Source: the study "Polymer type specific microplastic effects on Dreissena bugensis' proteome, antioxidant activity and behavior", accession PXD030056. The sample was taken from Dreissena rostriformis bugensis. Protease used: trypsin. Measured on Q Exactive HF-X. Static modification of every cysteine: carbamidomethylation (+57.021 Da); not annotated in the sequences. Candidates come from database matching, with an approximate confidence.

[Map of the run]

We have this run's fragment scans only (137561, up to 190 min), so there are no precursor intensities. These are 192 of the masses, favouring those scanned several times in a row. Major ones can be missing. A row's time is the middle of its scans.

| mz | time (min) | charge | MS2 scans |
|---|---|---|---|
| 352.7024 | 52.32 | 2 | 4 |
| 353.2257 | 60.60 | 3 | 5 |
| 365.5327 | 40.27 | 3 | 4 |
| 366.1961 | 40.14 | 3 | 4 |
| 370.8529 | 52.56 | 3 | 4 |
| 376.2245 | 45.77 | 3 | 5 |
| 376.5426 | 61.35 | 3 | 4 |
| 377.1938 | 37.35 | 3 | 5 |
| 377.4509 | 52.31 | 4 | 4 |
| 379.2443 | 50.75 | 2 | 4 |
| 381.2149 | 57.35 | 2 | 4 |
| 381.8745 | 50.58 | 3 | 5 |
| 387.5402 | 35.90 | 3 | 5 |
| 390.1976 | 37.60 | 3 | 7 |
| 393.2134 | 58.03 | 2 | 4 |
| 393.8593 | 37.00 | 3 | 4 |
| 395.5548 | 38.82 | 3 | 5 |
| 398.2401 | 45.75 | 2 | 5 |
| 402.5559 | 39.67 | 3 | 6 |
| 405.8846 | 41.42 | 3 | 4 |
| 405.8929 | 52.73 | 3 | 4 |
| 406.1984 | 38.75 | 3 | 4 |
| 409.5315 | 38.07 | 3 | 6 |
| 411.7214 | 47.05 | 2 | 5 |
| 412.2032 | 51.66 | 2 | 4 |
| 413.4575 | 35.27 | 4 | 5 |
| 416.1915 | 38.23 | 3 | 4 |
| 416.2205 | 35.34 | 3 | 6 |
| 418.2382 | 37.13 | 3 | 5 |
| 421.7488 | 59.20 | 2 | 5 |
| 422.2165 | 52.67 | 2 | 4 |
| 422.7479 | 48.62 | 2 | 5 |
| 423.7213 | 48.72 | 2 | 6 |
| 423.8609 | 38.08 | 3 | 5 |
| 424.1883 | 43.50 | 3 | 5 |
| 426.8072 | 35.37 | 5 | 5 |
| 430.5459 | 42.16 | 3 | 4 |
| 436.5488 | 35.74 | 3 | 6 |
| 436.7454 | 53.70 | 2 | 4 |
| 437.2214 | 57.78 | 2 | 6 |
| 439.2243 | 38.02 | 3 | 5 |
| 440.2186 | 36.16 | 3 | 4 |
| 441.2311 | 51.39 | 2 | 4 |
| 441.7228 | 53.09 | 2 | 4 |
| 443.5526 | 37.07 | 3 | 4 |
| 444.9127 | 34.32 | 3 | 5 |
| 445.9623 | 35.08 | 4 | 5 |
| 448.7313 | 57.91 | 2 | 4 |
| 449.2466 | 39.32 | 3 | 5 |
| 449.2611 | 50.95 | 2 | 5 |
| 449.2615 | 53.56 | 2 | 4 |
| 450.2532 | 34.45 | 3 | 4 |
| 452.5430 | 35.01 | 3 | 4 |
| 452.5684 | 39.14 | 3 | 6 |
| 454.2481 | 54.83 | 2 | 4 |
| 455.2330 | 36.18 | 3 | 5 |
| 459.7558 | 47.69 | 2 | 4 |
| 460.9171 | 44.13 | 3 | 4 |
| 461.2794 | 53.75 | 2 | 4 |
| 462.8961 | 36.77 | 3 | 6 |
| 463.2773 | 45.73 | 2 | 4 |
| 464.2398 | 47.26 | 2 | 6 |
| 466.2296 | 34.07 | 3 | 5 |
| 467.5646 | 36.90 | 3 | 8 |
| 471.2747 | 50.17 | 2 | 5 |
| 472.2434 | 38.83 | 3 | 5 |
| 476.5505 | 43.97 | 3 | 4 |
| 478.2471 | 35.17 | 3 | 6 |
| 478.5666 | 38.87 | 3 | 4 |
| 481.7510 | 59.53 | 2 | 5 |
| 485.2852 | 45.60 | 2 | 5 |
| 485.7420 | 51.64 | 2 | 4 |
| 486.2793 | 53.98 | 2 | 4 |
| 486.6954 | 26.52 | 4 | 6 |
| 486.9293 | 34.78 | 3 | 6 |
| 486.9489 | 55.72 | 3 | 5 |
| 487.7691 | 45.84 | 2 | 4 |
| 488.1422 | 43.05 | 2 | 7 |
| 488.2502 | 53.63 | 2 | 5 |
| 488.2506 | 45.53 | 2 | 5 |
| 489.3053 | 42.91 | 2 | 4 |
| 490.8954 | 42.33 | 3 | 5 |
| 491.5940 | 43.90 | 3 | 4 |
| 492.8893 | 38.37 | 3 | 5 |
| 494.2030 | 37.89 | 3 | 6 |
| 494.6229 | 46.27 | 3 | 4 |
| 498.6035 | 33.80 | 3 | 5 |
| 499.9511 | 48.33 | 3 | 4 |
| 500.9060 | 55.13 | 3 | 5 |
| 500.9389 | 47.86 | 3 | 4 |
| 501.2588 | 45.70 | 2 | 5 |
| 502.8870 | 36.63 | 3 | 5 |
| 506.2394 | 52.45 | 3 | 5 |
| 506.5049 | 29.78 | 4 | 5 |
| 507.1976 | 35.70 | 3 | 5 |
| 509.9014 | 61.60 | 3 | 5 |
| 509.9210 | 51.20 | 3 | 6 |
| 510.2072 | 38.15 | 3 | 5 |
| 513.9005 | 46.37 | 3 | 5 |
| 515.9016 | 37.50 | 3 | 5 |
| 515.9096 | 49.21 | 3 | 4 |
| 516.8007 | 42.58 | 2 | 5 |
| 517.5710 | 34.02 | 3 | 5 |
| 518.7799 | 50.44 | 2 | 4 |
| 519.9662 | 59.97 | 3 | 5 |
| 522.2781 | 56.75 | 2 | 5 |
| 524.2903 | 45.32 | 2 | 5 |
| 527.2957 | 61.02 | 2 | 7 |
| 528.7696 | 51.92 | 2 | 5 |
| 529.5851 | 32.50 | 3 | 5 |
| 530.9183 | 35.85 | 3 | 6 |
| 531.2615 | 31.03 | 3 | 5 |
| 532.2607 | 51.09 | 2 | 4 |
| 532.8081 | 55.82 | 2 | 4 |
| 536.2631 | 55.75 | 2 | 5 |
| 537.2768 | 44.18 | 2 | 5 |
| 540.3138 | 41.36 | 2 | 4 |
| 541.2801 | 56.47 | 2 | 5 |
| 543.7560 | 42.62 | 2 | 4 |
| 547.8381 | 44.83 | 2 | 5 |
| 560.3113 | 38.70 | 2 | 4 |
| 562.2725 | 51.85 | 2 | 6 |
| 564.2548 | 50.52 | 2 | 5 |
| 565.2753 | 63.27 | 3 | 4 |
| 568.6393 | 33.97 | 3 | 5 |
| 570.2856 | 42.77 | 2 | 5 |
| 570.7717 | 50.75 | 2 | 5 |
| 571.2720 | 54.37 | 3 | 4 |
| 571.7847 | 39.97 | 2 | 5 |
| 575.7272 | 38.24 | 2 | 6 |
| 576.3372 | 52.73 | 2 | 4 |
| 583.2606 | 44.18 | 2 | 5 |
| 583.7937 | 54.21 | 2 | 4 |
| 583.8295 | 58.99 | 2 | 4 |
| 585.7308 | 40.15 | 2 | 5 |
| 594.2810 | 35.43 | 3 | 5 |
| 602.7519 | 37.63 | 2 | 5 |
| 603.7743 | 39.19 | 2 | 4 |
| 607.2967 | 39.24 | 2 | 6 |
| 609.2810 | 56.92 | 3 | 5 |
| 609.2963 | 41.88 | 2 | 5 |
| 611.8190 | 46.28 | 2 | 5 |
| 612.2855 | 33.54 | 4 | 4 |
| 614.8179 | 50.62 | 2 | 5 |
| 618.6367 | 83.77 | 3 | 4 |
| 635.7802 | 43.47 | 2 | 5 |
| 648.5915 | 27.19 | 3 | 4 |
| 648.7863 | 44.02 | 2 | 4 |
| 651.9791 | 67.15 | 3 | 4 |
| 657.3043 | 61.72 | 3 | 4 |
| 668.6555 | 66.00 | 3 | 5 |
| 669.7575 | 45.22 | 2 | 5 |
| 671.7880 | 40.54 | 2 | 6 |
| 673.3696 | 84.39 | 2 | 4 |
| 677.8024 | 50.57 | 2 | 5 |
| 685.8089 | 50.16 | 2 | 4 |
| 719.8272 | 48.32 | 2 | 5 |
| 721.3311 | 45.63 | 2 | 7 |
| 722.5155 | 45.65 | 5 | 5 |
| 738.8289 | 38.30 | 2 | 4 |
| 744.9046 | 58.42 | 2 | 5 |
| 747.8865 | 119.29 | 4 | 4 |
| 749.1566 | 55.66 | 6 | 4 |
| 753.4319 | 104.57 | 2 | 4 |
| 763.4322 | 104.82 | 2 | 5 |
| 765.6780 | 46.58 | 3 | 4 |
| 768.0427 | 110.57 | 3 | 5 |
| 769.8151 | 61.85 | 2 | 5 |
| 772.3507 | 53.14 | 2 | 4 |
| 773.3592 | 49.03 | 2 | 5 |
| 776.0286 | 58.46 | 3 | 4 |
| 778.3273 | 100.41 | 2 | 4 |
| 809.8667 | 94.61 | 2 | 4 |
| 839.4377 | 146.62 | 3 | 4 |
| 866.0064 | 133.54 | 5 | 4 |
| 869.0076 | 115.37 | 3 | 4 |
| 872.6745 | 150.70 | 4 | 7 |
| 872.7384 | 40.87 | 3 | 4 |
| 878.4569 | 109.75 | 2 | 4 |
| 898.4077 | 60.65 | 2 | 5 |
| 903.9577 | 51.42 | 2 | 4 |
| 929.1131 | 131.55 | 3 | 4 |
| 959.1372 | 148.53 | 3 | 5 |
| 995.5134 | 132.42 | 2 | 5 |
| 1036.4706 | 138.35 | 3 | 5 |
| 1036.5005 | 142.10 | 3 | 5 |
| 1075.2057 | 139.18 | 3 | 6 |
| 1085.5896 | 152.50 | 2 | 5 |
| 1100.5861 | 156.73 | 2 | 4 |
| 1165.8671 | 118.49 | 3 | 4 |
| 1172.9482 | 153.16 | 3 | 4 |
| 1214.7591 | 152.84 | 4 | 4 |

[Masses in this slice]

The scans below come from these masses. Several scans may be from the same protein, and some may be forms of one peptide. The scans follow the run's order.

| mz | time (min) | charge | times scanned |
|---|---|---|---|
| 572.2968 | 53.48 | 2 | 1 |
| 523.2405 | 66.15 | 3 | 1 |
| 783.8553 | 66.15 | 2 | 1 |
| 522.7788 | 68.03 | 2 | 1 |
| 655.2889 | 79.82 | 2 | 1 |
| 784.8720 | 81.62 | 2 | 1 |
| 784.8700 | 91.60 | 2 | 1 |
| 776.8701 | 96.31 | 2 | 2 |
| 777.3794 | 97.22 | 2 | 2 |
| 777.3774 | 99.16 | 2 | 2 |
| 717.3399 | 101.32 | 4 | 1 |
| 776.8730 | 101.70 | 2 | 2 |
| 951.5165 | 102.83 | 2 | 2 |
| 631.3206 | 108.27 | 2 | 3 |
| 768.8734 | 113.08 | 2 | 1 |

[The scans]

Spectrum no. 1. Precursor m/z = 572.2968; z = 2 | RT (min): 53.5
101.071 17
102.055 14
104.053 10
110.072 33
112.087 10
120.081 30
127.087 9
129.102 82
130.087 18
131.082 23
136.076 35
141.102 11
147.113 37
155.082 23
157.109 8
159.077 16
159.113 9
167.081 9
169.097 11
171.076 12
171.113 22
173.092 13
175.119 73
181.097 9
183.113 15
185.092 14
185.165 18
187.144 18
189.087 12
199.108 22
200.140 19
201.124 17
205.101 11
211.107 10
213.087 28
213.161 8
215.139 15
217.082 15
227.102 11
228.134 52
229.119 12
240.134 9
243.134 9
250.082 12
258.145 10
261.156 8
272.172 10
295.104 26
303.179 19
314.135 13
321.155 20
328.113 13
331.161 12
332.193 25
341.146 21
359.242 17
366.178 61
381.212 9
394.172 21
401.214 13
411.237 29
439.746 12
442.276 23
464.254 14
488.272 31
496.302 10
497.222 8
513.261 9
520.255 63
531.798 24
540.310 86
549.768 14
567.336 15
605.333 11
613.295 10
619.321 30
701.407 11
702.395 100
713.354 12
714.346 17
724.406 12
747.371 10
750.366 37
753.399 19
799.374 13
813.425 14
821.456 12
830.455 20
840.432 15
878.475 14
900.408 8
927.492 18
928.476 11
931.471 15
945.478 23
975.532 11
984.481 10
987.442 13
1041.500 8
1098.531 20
Proposed peptide: TPDQPYPAVR, probability 90%
Protein: Cytochrome c oxidase subunit 4 (DPMN_175870, A0A9D4E7E2, Dreissena polymorpha)
Labelled peaks: 101.071: imm(Q), 112.087: imm(R-NH3), 136.076: imm(Y), 157.109: y1-H2O, 171.113: a2, 175.119: y1, 181.097: b2-H2O, 199.108: b2, 303.179: y5(2+), 314.135: b3, 341.146: internal-PDQ, 442.276: y4, 513.261: y9-NH3(2+), 605.333: y5, 702.395: y6, 799.374: b7, 813.425: y7-NH3, 830.455: y7, 945.478: y8

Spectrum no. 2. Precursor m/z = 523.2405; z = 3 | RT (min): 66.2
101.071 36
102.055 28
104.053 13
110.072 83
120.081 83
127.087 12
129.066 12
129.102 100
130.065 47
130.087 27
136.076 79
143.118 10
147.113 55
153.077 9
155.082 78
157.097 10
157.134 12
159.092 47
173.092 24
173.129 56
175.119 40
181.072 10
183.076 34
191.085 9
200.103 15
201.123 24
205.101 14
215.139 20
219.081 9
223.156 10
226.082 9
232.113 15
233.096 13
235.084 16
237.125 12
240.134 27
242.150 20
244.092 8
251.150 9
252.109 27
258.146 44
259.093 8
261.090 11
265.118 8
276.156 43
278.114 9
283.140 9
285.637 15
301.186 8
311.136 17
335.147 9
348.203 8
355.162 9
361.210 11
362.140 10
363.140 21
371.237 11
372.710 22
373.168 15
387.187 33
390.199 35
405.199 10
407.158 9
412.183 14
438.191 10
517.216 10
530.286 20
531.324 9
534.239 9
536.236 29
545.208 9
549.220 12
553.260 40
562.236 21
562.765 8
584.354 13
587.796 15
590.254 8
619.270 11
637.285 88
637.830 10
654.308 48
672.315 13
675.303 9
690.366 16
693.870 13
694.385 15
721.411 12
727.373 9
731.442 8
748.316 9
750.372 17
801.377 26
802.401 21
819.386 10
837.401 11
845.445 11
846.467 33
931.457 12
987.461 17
Proposed peptide: EKGDWNSLTMEEK as its M+1 isotope, probability 90% / EKGDWN[Deamidated]SLTMEEK, probability 5%
Protein: Cytochrome c oxidase subunit 4 (DPMN_175870, A0A9D4E7E2, Dreissena polymorpha)
Labelled peaks for the first candidate: 102.055: a1, 104.053: imm(M), 129.102: y1-H2O, 130.087: y1-NH3, 147.113: y1, 159.092: imm(W), 240.134: b2-H2O, 258.146: b2, 276.156: y2, 362.140: internal-TME, 387.187: y3-H2O, 405.199: y3, 412.183: b4-H2O, 536.236: y4, 619.270: y5-H2O, 637.285: y5, 750.372: y6, 819.386: y7-H2O, 837.401: y7

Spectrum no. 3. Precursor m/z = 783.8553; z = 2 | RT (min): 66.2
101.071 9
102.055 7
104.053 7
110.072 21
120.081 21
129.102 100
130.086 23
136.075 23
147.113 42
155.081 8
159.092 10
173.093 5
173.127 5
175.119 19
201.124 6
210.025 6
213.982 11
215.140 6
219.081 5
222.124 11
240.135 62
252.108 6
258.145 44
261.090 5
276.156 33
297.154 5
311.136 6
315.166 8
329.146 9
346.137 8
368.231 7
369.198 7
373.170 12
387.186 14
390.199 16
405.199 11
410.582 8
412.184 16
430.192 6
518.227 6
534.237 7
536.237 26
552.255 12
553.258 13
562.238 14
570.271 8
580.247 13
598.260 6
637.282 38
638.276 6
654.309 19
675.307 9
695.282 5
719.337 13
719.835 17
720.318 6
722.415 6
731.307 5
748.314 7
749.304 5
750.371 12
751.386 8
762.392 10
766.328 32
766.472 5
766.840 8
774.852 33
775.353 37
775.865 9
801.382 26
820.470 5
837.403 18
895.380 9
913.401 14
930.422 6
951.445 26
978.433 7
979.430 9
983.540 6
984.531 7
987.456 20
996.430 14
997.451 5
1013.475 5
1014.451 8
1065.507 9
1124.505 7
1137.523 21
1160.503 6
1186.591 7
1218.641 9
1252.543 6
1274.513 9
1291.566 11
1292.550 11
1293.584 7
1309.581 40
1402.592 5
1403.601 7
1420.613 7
Proposed peptide: EKGDWNSLTMEEK, probability 99%
Protein: Cytochrome c oxidase subunit 4 (DPMN_175870, A0A9D4E7E2, Dreissena polymorpha)
Labelled peaks: 102.055: a1, 104.053: imm(M), 129.102: y1-H2O, 130.086: y1-NH3, 147.113: y1, 159.092: imm(W), 173.127: internal-SL-CO, 201.124: internal-SL, 215.140: internal-LT, 240.135: b2-H2O, 258.145: b2, 261.090: internal-ME, 276.156: y2, 297.154: b3-H2O, 315.166: b3, 387.186: y3-H2O, 405.199: y3, 412.184: b4-H2O, 430.192: b4, 518.227: y4-H2O, 536.237: y4, 598.260: b5-H2O, 637.282: y5, 719.337: y12(2+), 719.835: y12(2+)+i, 750.371: y6, 774.852: precursor-H2O(2+), 775.353: precursor-NH3(2+), 837.403: y7, 913.401: b8-NH3, 930.422: b8, 951.445: y8, 1013.475: b9-H2O, 1014.451: b9-NH3, 1137.523: y9, 1252.543: y10, 1291.566: b11, 1292.550: y11-NH3, 1309.581: y11, 1402.592: b12-H2O, 1403.601: b12-H2O+i, 1420.613: b12

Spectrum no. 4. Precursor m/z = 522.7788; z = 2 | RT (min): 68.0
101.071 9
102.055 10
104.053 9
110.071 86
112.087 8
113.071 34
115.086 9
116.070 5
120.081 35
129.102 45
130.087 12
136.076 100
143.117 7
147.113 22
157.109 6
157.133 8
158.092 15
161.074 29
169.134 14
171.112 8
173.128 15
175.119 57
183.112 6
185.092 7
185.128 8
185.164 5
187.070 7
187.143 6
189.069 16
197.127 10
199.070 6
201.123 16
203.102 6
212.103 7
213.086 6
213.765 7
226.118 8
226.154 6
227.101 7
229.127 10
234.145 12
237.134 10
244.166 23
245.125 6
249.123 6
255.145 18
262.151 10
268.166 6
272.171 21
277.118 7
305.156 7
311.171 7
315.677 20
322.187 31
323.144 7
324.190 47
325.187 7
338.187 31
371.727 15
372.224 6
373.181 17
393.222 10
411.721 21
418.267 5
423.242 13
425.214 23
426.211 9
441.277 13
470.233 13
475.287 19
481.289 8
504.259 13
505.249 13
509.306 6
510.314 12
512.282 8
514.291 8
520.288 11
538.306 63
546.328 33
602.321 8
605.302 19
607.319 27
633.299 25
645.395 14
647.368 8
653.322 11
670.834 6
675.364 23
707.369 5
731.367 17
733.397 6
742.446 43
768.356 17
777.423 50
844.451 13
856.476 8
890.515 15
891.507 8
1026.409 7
Proposed peptide: GMNPVAGLASK, probability 90%
Protein: Cytochrome c oxidase subunit 4 (DPMN_175870, A0A9D4E7E2, Dreissena polymorpha)
Labelled peaks: 104.053: imm(M), 129.102: y1-H2O, 130.087: y1-NH3, 147.113: y1, 161.074: a2, 189.069: b2, 234.145: y2, 371.727: y8(2+), 418.267: y4, 475.287: y5, 546.328: y6, 645.395: y7, 742.446: y8

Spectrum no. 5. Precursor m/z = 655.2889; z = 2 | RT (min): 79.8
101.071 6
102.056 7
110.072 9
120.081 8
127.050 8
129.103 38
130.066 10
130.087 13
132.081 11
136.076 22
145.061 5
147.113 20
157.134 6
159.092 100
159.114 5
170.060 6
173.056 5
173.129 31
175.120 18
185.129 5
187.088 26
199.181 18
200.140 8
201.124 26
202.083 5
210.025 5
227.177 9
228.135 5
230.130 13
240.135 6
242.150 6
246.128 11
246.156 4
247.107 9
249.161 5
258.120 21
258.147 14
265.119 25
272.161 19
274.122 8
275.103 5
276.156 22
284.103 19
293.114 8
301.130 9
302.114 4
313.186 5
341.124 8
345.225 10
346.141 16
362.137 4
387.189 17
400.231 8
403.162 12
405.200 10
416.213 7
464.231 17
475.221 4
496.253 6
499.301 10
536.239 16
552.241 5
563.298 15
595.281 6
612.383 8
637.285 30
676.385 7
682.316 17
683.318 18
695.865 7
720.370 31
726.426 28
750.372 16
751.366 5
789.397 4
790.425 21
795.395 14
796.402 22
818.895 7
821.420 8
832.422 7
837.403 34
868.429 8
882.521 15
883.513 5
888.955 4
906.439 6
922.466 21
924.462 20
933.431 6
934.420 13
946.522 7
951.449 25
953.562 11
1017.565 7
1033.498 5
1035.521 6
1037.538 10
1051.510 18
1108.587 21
Compared with scan 3, the neutral mass is about 257.13 Da lighter. Recurring here: that scan's y1, y2, y3, y4, y5, y6, y7 and y8. Moved by the same mass: scan 3's b4 to 173.056 (b2 here).
Proposed peptide: GDWNSLTMEEK, probability 99%
Protein: Cytochrome c oxidase subunit 4 (DPMN_175870, A0A9D4E7E2, Dreissena polymorpha)
Labelled peaks: 102.056: imm(E), 129.103: y1-H2O, 130.087: y1-NH3, 145.061: a2, 147.113: y1, 159.092: imm(W), 173.056: b2, 258.147: y2-H2O, 276.156: y2, 341.124: b3-H2O, 362.137: internal-TME, 387.189: y3-H2O, 405.200: y3, 416.213: internal-NSLT, 475.221: internal-LTME, 536.239: y4, 637.285: y5, 750.372: y6, 837.403: y7, 933.431: y8-H2O, 934.420: y8-NH3, 951.449: y8
Another precursor seems to contribute: AWETTPYDVAR, charge 2, m/z 654.81; its peaks: 175.120: y1, 246.156: y2, 345.225: y3, 720.370: y6, 821.420: y7, 922.466: y8, 1051.510: y9

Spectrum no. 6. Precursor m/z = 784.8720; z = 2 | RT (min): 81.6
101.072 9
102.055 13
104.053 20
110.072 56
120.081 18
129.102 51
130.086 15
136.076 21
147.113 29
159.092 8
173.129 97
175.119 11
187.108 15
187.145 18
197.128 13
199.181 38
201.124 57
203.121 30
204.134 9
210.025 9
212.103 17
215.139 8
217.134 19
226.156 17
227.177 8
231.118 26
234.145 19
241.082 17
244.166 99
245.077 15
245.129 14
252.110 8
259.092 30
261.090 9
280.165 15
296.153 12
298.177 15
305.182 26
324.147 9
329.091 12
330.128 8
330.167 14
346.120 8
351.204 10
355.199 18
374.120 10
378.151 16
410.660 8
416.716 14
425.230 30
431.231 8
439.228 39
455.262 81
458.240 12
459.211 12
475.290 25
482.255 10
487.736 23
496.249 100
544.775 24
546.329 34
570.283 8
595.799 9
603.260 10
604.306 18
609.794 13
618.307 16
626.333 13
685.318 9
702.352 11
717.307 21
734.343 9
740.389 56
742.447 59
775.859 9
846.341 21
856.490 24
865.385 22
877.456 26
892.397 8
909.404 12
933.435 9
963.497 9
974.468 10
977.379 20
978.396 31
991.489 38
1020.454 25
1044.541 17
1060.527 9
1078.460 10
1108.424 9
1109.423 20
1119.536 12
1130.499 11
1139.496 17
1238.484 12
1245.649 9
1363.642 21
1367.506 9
Relative to scan 4, the neutral mass is about 524.19 Da heavier. The peaks in common include scan 4's y1, y2, y5, y6 and y8.
Proposed peptide: MVM[Oxidation]M[Oxidation]GMNPVAGLASK, probability 85% / MVM[Oxidation]MGM[Oxidation]NPVAGLASK, probability 5%
Protein: Cytochrome c oxidase subunit 4 (DPMN_175870, A0A9D4E7E2, Dreissena polymorpha)
Labelled peaks for the first candidate: 104.053: imm(M), 129.102: y1-H2O, 130.086: y1-NH3, 147.113: y1, 203.121: a2, 231.118: b2, 234.145: y2, 305.182: y3, 378.151: b3, 475.290: y5, 546.329: y6, 742.447: y8, 775.859: precursor-H2O(2+), 856.490: y9

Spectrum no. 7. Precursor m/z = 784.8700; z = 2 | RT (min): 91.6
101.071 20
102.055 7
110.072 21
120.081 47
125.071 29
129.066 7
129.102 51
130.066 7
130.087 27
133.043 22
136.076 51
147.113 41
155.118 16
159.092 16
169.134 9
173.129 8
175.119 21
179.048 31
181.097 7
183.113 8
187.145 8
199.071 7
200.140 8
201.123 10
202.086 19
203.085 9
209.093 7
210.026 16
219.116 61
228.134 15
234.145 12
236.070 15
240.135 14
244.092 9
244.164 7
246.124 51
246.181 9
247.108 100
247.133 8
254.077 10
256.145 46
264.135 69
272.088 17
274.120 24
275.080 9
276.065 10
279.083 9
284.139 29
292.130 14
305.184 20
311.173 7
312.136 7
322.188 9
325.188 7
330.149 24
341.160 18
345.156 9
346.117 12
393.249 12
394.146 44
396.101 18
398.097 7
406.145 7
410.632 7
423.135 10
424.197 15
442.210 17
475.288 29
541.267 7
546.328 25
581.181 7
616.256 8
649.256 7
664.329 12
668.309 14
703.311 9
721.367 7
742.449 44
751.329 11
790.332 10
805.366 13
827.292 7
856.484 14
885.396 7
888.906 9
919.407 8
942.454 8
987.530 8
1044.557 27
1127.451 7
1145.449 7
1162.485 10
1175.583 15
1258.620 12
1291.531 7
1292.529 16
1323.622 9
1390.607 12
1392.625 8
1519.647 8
Same precursor as scan 6, but 10 min later. A modification may sit on another residue here, which would move the fragments between the two sites. Recurring here: that scan's y1, y2, y3, y5, y6, y8 and y9.
Proposed peptide: M[Oxidation]VM[Oxidation]MGMNPVAGLASK, probability 99%
Protein: Cytochrome c oxidase subunit 4 (DPMN_175870, A0A9D4E7E2, Dreissena polymorpha)
Labelled peaks: 129.102: y1-H2O, 130.087: y1-NH3, 147.113: y1, 183.113: b2-CH4SO, 219.116: a2, 228.134: internal-VAG, 234.145: y2, 247.108: b2, 305.184: y3, 311.173: internal-NPV, 325.188: internal-PVAG, 330.149: b3-CH4SO, 394.146: b3, 442.210: internal-MNPV, 475.288: y5, 546.328: y6, 742.449: y8, 827.292: b7, 856.484: y9, 987.530: y10, 1044.557: y11, 1175.583: y12
Another precursor seems to contribute: QYPWGTVQVENENHCDFVK, charge 3, m/z 784.02; its peaks: 246.181: y2, 292.130: b2, 393.249: y3, 668.309: y5, 805.366: y6, 919.407: y7, 1291.531: y10, 1390.607: y11

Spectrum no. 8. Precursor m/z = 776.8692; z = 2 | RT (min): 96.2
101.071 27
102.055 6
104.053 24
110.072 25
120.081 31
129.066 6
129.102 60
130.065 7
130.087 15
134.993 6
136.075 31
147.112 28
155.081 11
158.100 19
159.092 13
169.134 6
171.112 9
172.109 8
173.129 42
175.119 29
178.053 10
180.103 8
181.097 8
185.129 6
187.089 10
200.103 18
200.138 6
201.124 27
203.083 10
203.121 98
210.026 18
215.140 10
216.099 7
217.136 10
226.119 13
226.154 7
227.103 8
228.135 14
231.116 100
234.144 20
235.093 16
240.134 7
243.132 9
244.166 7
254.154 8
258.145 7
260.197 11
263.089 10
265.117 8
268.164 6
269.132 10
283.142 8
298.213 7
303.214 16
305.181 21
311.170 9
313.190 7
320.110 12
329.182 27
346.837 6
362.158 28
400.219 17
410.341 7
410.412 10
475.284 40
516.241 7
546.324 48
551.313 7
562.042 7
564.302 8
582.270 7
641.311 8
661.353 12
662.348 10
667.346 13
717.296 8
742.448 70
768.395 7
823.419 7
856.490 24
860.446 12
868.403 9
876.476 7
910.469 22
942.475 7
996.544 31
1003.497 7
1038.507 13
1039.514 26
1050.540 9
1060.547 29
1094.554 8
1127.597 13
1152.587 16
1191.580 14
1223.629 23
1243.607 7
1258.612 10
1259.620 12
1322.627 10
Against scan 7, this peptide measures about 16.00 Da lighter. Recurring here: that scan's y1, y2, y3, y5, y6, y8 and y9.
Proposed peptide: MVMMGM[Oxidation]NPVAGLASK, probability 99%
Protein: Cytochrome c oxidase subunit 4 (DPMN_175870, A0A9D4E7E2, Dreissena polymorpha)
Labelled peaks: 104.053: imm(M), 129.102: y1-H2O, 130.087: y1-NH3, 147.112: y1, 203.121: a2, 228.135: internal-VAG, 231.116: b2, 234.144: y2, 268.164: internal-PVA, 305.181: y3, 311.170: internal-NPV, 320.110: internal-MMG, 362.158: b3, 475.284: y5, 546.324: y6, 742.448: y8, 856.490: y9, 996.544: y11-CH4SO, 1060.547: y11, 1191.580: y12, 1322.627: y13
Another precursor seems to contribute: TVQAIETFDASQLK, charge 2, m/z 775.91; its peaks: 201.124: b2, 260.197: y2, 329.182: b3, 400.219: b4, 661.353: y6, 1038.507: y9

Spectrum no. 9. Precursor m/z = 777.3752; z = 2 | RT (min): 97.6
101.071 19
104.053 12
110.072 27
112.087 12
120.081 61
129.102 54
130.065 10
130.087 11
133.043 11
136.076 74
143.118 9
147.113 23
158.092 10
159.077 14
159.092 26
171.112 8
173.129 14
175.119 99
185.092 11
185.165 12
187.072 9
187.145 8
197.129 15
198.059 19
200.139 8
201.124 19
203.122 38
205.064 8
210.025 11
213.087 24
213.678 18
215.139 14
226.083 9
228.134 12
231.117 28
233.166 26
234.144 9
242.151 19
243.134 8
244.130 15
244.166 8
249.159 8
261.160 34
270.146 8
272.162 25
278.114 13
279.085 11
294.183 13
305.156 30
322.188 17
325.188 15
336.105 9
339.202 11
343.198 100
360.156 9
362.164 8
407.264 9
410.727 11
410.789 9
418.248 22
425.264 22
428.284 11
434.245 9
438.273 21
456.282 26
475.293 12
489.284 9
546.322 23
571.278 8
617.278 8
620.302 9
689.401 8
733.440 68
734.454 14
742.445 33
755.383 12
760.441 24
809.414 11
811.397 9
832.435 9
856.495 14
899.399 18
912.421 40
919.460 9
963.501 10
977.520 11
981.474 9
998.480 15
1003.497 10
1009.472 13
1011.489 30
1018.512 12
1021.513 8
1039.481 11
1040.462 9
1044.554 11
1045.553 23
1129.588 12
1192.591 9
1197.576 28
Proposed peptide: MVMM[Oxidation]GMNPVAGLASK as its M+1 isotope, probability 85%
Protein: Cytochrome c oxidase subunit 4 (DPMN_175870, A0A9D4E7E2, Dreissena polymorpha)
Labelled peaks: 104.053: imm(M), 129.102: y1-H2O, 130.087: y1-NH3, 147.113: y1, 203.122: a2, 231.117: b2, 234.144: y2, 362.164: b3, 475.293: y5, 546.322: y6, 742.445: y8, 856.495: y9, 1044.554: y11, 1045.553: y11+i

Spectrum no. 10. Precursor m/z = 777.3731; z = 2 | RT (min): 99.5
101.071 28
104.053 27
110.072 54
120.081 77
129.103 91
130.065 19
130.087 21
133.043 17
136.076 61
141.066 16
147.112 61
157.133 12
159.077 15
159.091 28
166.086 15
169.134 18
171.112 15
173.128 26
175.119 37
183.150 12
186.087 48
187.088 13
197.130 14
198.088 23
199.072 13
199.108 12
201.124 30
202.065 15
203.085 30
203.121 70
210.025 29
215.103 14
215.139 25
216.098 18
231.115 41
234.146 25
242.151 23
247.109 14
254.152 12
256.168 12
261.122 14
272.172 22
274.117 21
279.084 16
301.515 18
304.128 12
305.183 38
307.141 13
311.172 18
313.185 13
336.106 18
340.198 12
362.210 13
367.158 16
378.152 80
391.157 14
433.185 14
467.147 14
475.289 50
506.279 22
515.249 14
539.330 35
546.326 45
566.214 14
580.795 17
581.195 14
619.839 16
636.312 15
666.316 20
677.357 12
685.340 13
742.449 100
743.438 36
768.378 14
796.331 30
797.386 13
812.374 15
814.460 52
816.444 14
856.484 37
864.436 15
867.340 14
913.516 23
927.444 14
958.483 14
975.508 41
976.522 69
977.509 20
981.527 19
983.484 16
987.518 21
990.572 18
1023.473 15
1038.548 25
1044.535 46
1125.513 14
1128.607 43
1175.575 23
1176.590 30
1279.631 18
Proposed peptide: MVM[Oxidation]MGMNPVAGLASK as its M+1 isotope, probability 75% / M[Oxidation]VMMGMNPVAGLASK as its M+1 isotope, probability 20%
Protein: Cytochrome c oxidase subunit 4 (DPMN_175870, A0A9D4E7E2, Dreissena polymorpha)
Labelled peaks for the first candidate: 104.053: imm(M), 129.103: y1-H2O, 130.087: y1-NH3, 147.112: y1, 203.121: a2, 231.115: b2, 234.146: y2, 242.151: internal-AGL, 305.183: y3, 311.172: internal-NPV, 313.185: internal-AGLA, 336.106: internal-M[Oxidation]MG, 378.152: b3, 467.147: internal-M[Oxidation]MGM, 475.289: y5, 546.326: y6, 566.214: b5, 742.449: y8, 856.484: y9, 987.518: y10, 1044.535: y11, 1175.575: y12

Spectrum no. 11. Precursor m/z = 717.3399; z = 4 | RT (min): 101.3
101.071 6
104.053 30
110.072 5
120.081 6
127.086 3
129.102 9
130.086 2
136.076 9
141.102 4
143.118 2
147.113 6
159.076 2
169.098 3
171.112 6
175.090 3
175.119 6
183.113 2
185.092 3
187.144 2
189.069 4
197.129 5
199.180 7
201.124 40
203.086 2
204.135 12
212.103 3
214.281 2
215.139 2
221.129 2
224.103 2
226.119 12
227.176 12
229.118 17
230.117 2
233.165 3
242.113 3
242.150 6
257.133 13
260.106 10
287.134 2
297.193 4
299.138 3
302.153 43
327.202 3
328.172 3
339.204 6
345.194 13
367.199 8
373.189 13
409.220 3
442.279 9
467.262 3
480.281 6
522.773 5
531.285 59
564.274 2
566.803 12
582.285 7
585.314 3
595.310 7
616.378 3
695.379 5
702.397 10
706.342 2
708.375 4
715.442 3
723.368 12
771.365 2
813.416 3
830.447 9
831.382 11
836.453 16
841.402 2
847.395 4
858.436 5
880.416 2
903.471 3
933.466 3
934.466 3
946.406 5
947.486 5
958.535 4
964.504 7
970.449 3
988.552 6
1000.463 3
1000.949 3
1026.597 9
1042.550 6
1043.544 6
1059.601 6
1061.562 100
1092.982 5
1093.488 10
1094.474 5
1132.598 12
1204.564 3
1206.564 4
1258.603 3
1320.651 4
Against scan 1, the neutral mass is about 1722.75 Da heavier. The peaks in common include that scan's y1, y4, y6 and y7.
Proposed peptide: DIVGPSIWTSHDYHDTPDQPYPAVR, probability 90%
Protein: Cytochrome c oxidase subunit 4 (DPMN_175870, A0A9D4E7E2, Dreissena polymorpha)
Labelled peaks: 101.071: imm(Q), 110.072: imm(H), 136.076: imm(Y), 175.119: y1, 201.124: a2, 229.118: b2, 367.199: b4-H2O, 442.279: y4, 702.397: y6, 771.365: y13-NH3(2+), 813.416: y7-NH3, 830.447: y7, 1042.550: y9, 1092.982: y18(2+), 1093.488: y18(2+)+i, 1258.603: y11
Another precursor seems to contribute: LGMAPQIQDLYGK, charge 2, m/z 717.37; its peaks: 147.113: y1, 171.112: b2, 204.135: y2, 302.153: b3, 373.189: b4, 480.281: y4, 595.310: y5, 723.368: y6, 836.453: y7, 1061.562: y9, 1132.598: y10

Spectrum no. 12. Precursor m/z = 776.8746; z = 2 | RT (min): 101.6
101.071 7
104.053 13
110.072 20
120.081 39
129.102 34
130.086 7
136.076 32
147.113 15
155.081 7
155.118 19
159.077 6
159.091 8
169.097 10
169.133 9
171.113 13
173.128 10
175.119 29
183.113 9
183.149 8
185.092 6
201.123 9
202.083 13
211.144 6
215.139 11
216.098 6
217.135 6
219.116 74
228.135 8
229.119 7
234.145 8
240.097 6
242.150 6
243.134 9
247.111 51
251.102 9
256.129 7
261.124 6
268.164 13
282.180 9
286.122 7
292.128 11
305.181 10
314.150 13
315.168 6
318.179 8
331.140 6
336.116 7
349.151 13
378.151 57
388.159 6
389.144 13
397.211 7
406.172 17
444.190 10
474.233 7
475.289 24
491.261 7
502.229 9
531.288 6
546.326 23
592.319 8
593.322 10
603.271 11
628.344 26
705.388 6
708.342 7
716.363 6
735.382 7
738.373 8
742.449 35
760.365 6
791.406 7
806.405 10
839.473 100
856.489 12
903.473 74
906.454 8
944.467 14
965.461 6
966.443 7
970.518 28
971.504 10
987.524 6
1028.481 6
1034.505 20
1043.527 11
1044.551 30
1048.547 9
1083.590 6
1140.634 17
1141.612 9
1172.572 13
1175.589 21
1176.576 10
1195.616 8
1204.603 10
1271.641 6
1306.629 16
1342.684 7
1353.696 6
The same precursor as scan 8, but 5 min later. A modification may sit on another residue here, which would move the fragments between the two sites. Recurring here: scan 8's y1, y2, y3, y5, y6, y8 and y9.
Proposed peptide: M[Oxidation]VMMGMNPVAGLASK, probability 99%
Protein: Cytochrome c oxidase subunit 4 (DPMN_175870, A0A9D4E7E2, Dreissena polymorpha)
Labelled peaks: 104.053: imm(M), 129.102: y1-H2O, 130.086: y1-NH3, 147.113: y1, 183.113: b2-CH4SO, 219.116: a2, 228.135: internal-VAG, 234.145: y2, 242.150: internal-AGL, 247.111: b2, 268.164: internal-PVA, 305.181: y3, 378.151: b3, 475.289: y5, 546.326: y6, 742.449: y8, 856.489: y9, 987.524: y10, 1044.551: y11, 1175.589: y12, 1306.629: y13

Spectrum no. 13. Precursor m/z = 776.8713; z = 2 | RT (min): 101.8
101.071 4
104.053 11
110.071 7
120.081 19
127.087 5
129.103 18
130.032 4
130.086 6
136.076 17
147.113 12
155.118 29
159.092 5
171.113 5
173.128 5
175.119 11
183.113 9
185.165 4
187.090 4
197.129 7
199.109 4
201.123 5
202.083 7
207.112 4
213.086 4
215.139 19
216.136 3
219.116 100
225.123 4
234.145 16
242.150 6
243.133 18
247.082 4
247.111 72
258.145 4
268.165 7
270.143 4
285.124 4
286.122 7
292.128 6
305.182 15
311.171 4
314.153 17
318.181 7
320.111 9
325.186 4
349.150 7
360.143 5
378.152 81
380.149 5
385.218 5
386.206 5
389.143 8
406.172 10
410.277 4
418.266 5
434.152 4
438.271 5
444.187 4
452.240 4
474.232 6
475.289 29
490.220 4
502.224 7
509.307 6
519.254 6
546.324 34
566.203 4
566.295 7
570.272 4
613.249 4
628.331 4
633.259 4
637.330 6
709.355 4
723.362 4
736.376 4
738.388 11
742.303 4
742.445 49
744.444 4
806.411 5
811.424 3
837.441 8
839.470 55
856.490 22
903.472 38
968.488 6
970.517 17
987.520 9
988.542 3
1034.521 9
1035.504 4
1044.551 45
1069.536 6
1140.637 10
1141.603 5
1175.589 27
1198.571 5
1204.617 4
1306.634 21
The same precursor as scan 8, but 6 min later. A modification may sit on another residue here, which would move the fragments between the two sites. Shared peaks include that scan's y1, y2, y3, y5, y6, y8 and y9.
Proposed peptide: M[Oxidation]VMMGMNPVAGLASK, probability 99%
Protein: Cytochrome c oxidase subunit 4 (DPMN_175870, A0A9D4E7E2, Dreissena polymorpha)
Labelled peaks: 104.053: imm(M), 129.103: y1-H2O, 130.086: y1-NH3, 147.113: y1, 171.113: internal-VA, 183.113: b2-CH4SO, 197.129: internal-PV, 216.136: y2-H2O, 219.116: a2, 234.145: y2, 242.150: internal-AGL, 247.111: b2, 268.165: internal-PVA, 305.182: y3, 311.171: internal-NPV, 314.153: b3-CH4SO, 320.111: internal-MMG, 325.186: internal-PVAG, 360.143: b3-H2O, 378.152: b3, 418.266: y4, 434.152: internal-MGMN, 438.271: internal-PVAGL, 475.289: y5, 509.307: internal-PVAGLA, 546.324: y6, 633.259: b6-CH4SO, 742.445: y8, 839.470: y9-NH3, 856.490: y9, 1044.551: y11, 1175.589: y12, 1306.634: y13

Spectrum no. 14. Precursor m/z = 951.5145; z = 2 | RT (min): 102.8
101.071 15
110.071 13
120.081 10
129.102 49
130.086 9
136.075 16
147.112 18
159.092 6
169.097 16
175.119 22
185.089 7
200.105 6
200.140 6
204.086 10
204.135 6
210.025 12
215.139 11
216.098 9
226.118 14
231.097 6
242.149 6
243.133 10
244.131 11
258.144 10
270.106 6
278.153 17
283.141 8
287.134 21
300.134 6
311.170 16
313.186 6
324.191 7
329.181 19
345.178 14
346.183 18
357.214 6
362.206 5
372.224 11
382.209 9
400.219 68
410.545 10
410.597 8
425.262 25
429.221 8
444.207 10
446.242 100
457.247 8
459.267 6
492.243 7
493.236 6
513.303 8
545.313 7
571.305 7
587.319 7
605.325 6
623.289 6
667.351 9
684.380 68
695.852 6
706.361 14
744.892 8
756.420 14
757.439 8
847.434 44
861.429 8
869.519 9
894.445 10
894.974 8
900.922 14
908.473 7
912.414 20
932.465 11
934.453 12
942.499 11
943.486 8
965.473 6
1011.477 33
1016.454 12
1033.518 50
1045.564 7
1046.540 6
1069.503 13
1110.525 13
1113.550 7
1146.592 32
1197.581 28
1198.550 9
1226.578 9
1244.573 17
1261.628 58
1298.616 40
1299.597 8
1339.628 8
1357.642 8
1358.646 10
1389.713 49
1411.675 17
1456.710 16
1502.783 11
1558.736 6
Proposed peptide: ISQAIKDLWYPQIGNR, probability 99%
Protein: Cytochrome c oxidase subunit 4 (DPMN_175870, A0A9D4E7E2, Dreissena polymorpha)
Labelled peaks: 101.071: imm(Q), 136.075: imm(Y), 159.092: imm(W), 175.119: y1, 287.134: internal-SQA, 311.170: b3-H2O, 313.186: internal-QAI, 329.181: b3, 346.183: y3, 357.214: internal-IKD, 372.224: a4, 382.209: b4-H2O, 400.219: b4, 459.267: y4, 513.303: b5, 587.319: y5, 667.351: y6-NH3, 684.380: y6, 756.420: b7, 847.434: y7, 869.519: b8, 894.974: y15(2+), 942.499: precursor-H2O(2+), 1033.518: y8, 1146.592: y9, 1261.628: y10, 1389.713: y11, 1502.783: y12
Another precursor seems to contribute: DKTFLTWVNEEDHLR, charge 2, m/z 951.97; its peaks: 244.131: b2, 345.178: b3, 425.262: y3, 492.243: b4, 605.325: b5, 912.414: y7, 1011.477: y8, 1298.616: y10

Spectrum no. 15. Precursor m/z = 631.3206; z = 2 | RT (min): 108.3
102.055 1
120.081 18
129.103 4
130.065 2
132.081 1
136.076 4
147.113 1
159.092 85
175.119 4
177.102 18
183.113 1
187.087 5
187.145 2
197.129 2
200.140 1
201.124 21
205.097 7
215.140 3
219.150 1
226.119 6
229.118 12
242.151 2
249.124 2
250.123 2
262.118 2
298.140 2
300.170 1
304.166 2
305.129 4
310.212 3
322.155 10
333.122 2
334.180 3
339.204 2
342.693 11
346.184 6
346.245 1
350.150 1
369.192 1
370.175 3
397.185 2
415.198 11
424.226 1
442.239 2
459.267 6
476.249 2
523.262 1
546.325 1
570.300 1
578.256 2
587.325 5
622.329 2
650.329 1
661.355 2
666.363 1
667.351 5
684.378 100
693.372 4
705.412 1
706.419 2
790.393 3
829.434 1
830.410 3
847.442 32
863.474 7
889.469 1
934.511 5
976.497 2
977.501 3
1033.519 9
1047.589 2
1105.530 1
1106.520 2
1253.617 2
Relative to scan 14, this peptide measures about 640.39 Da lighter. Recurring here: that scan's y1, y3, y4, y5, y6, y7 and y8.
Proposed peptide: DLWYPQIGNR, probability 99%
Protein: Cytochrome c oxidase subunit 4 (DPMN_175870, A0A9D4E7E2, Dreissena polymorpha)
Labelled peaks: 136.076: imm(Y), 159.092: imm(W), 175.119: y1, 201.124: a2, 226.119: internal-PQ, 229.118: b2, 242.151: internal-QI, 300.170: internal-LW, 322.155: internal-WY-CO, 334.180: y6-NH3(2+), 339.204: internal-PQI, 342.693: y6(2+), 346.184: y3, 350.150: internal-WY, 397.185: b3-H2O, 415.198: b3, 424.226: y7(2+), 442.239: y4-NH3, 459.267: y4, 570.300: y5-NH3, 578.256: b4, 587.325: y5, 667.351: y6-NH3, 684.378: y6, 830.410: y7-NH3, 847.442: y7, 1033.519: y8
Another precursor seems to contribute: GFGFVEFESVEDAEKAK, charge 3, m/z 630.30; its peaks: 147.113: y1, 205.097: b2, 262.118: b3, 346.245: y3, 546.325: y5, 661.355: y6, 790.393: y7, 976.497: y9, 1105.530: y10

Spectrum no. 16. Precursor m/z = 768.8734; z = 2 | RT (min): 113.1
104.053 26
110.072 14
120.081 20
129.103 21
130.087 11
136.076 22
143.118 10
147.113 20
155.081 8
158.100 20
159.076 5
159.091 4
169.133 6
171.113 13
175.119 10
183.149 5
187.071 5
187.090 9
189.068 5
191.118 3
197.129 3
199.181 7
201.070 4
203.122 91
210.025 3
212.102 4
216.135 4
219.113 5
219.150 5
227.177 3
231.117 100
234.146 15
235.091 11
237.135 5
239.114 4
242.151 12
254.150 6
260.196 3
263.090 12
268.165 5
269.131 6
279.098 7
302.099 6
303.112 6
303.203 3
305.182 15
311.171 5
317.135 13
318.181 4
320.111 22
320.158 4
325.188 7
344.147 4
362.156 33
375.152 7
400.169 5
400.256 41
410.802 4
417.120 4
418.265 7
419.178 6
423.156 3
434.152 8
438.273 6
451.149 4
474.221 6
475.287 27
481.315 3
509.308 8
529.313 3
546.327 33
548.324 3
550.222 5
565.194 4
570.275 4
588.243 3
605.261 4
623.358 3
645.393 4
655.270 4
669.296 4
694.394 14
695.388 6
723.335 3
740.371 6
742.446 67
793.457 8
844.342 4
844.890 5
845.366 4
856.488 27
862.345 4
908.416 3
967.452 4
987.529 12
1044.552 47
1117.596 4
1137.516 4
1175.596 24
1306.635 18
Compared with scan 8, this peptide measures about 15.99 Da lighter. The peaks in common include scan 8's b3, y1, y2, y3, y5, y6, y8 and y9. Shifted by that mass: scan 8's y11 to 1044.552, y12 to 1175.596, y13 to 1306.635.
Proposed peptide: MVMMGMNPVAGLASK, probability 99%
Protein: Cytochrome c oxidase subunit 4 (DPMN_175870, A0A9D4E7E2, Dreissena polymorpha)
Labelled peaks: 104.053: imm(M), 129.103: y1-H2O, 130.087: y1-NH3, 143.118: internal-VA-CO, 147.113: y1, 159.076: internal-AS, 169.133: internal-PV-CO, 171.113: internal-VA, 189.068: internal-MG, 197.129: internal-PV, 203.122: a2, 212.102: internal-NP, 216.135: y2-H2O, 231.117: b2, 234.146: y2, 235.091: internal-MM-CO, 242.151: internal-AGL, 263.090: internal-MM, 268.165: internal-PVA, 303.112: internal-GMN, 305.182: y3, 311.171: internal-NPV, 320.111: internal-MMG, 325.188: internal-PVAG, 344.147: b3-H2O, 362.156: b3, 400.256: y4-H2O, 418.265: y4, 419.178: internal-VMMG, 434.152: internal-MGMN, 438.273: internal-PVAGL, 451.149: internal-MMGM, 475.287: y5, 509.308: internal-PVAGLA, 546.327: y6, 550.222: b5, 645.393: y7, 742.446: y8, 856.488: y9, 987.529: y10, 1044.552: y11, 1175.596: y12, 1306.635: y13

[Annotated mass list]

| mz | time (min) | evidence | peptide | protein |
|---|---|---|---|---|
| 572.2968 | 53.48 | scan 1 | TPDQPYPAVR | Cytochrome c oxidase subunit 4 (A0A9D4E7E2) |
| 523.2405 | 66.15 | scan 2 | EKGDWNSLTMEEK as its M+1 isotope | Cytochrome c oxidase subunit 4 (A0A9D4E7E2) |
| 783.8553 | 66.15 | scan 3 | EKGDWNSLTMEEK | Cytochrome c oxidase subunit 4 (A0A9D4E7E2) |
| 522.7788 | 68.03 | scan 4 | GMNPVAGLASK | Cytochrome c oxidase subunit 4 (A0A9D4E7E2) |
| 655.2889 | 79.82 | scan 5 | GDWNSLTMEEK | Cytochrome c oxidase subunit 4 (A0A9D4E7E2) |
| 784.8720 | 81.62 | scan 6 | MVM[Oxidation]M[Oxidation]GMNPVAGLASK (site uncertain) | Cytochrome c oxidase subunit 4 (A0A9D4E7E2) |
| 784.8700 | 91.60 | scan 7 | M[Oxidation]VM[Oxidation]MGMNPVAGLASK | Cytochrome c oxidase subunit 4 (A0A9D4E7E2) |
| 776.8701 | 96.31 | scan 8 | MVMMGM[Oxidation]NPVAGLASK | Cytochrome c oxidase subunit 4 (A0A9D4E7E2) |
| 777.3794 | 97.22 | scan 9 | MVMM[Oxidation]GMNPVAGLASK as its M+1 isotope | Cytochrome c oxidase subunit 4 (A0A9D4E7E2) |
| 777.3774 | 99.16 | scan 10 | MVM[Oxidation]MGMNPVAGLASK as its M+1 isotope (site uncertain) | Cytochrome c oxidase subunit 4 (A0A9D4E7E2) |
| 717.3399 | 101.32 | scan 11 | DIVGPSIWTSHDYHDTPDQPYPAVR | Cytochrome c oxidase subunit 4 (A0A9D4E7E2) |
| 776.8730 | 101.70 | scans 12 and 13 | M[Oxidation]VMMGMNPVAGLASK | Cytochrome c oxidase subunit 4 (A0A9D4E7E2) |
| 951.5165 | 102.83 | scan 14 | ISQAIKDLWYPQIGNR | Cytochrome c oxidase subunit 4 (A0A9D4E7E2) |
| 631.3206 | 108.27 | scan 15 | DLWYPQIGNR | Cytochrome c oxidase subunit 4 (A0A9D4E7E2) |
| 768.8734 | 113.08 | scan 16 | MVMMGMNPVAGLASK | Cytochrome c oxidase subunit 4 (A0A9D4E7E2) |

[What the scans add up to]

- Scans 1, 2, 3, 4, 5, 6, 7, 8, 9, 10, 11, 12, 13, 14, 15 and 16: 8 peptides of Cytochrome c oxidase subunit 4 (DPMN_175870, A0A9D4E7E2, Dreissena polymorpha). These scans cover residues 48-88, 103-115 and 182-196 of its 206 residues.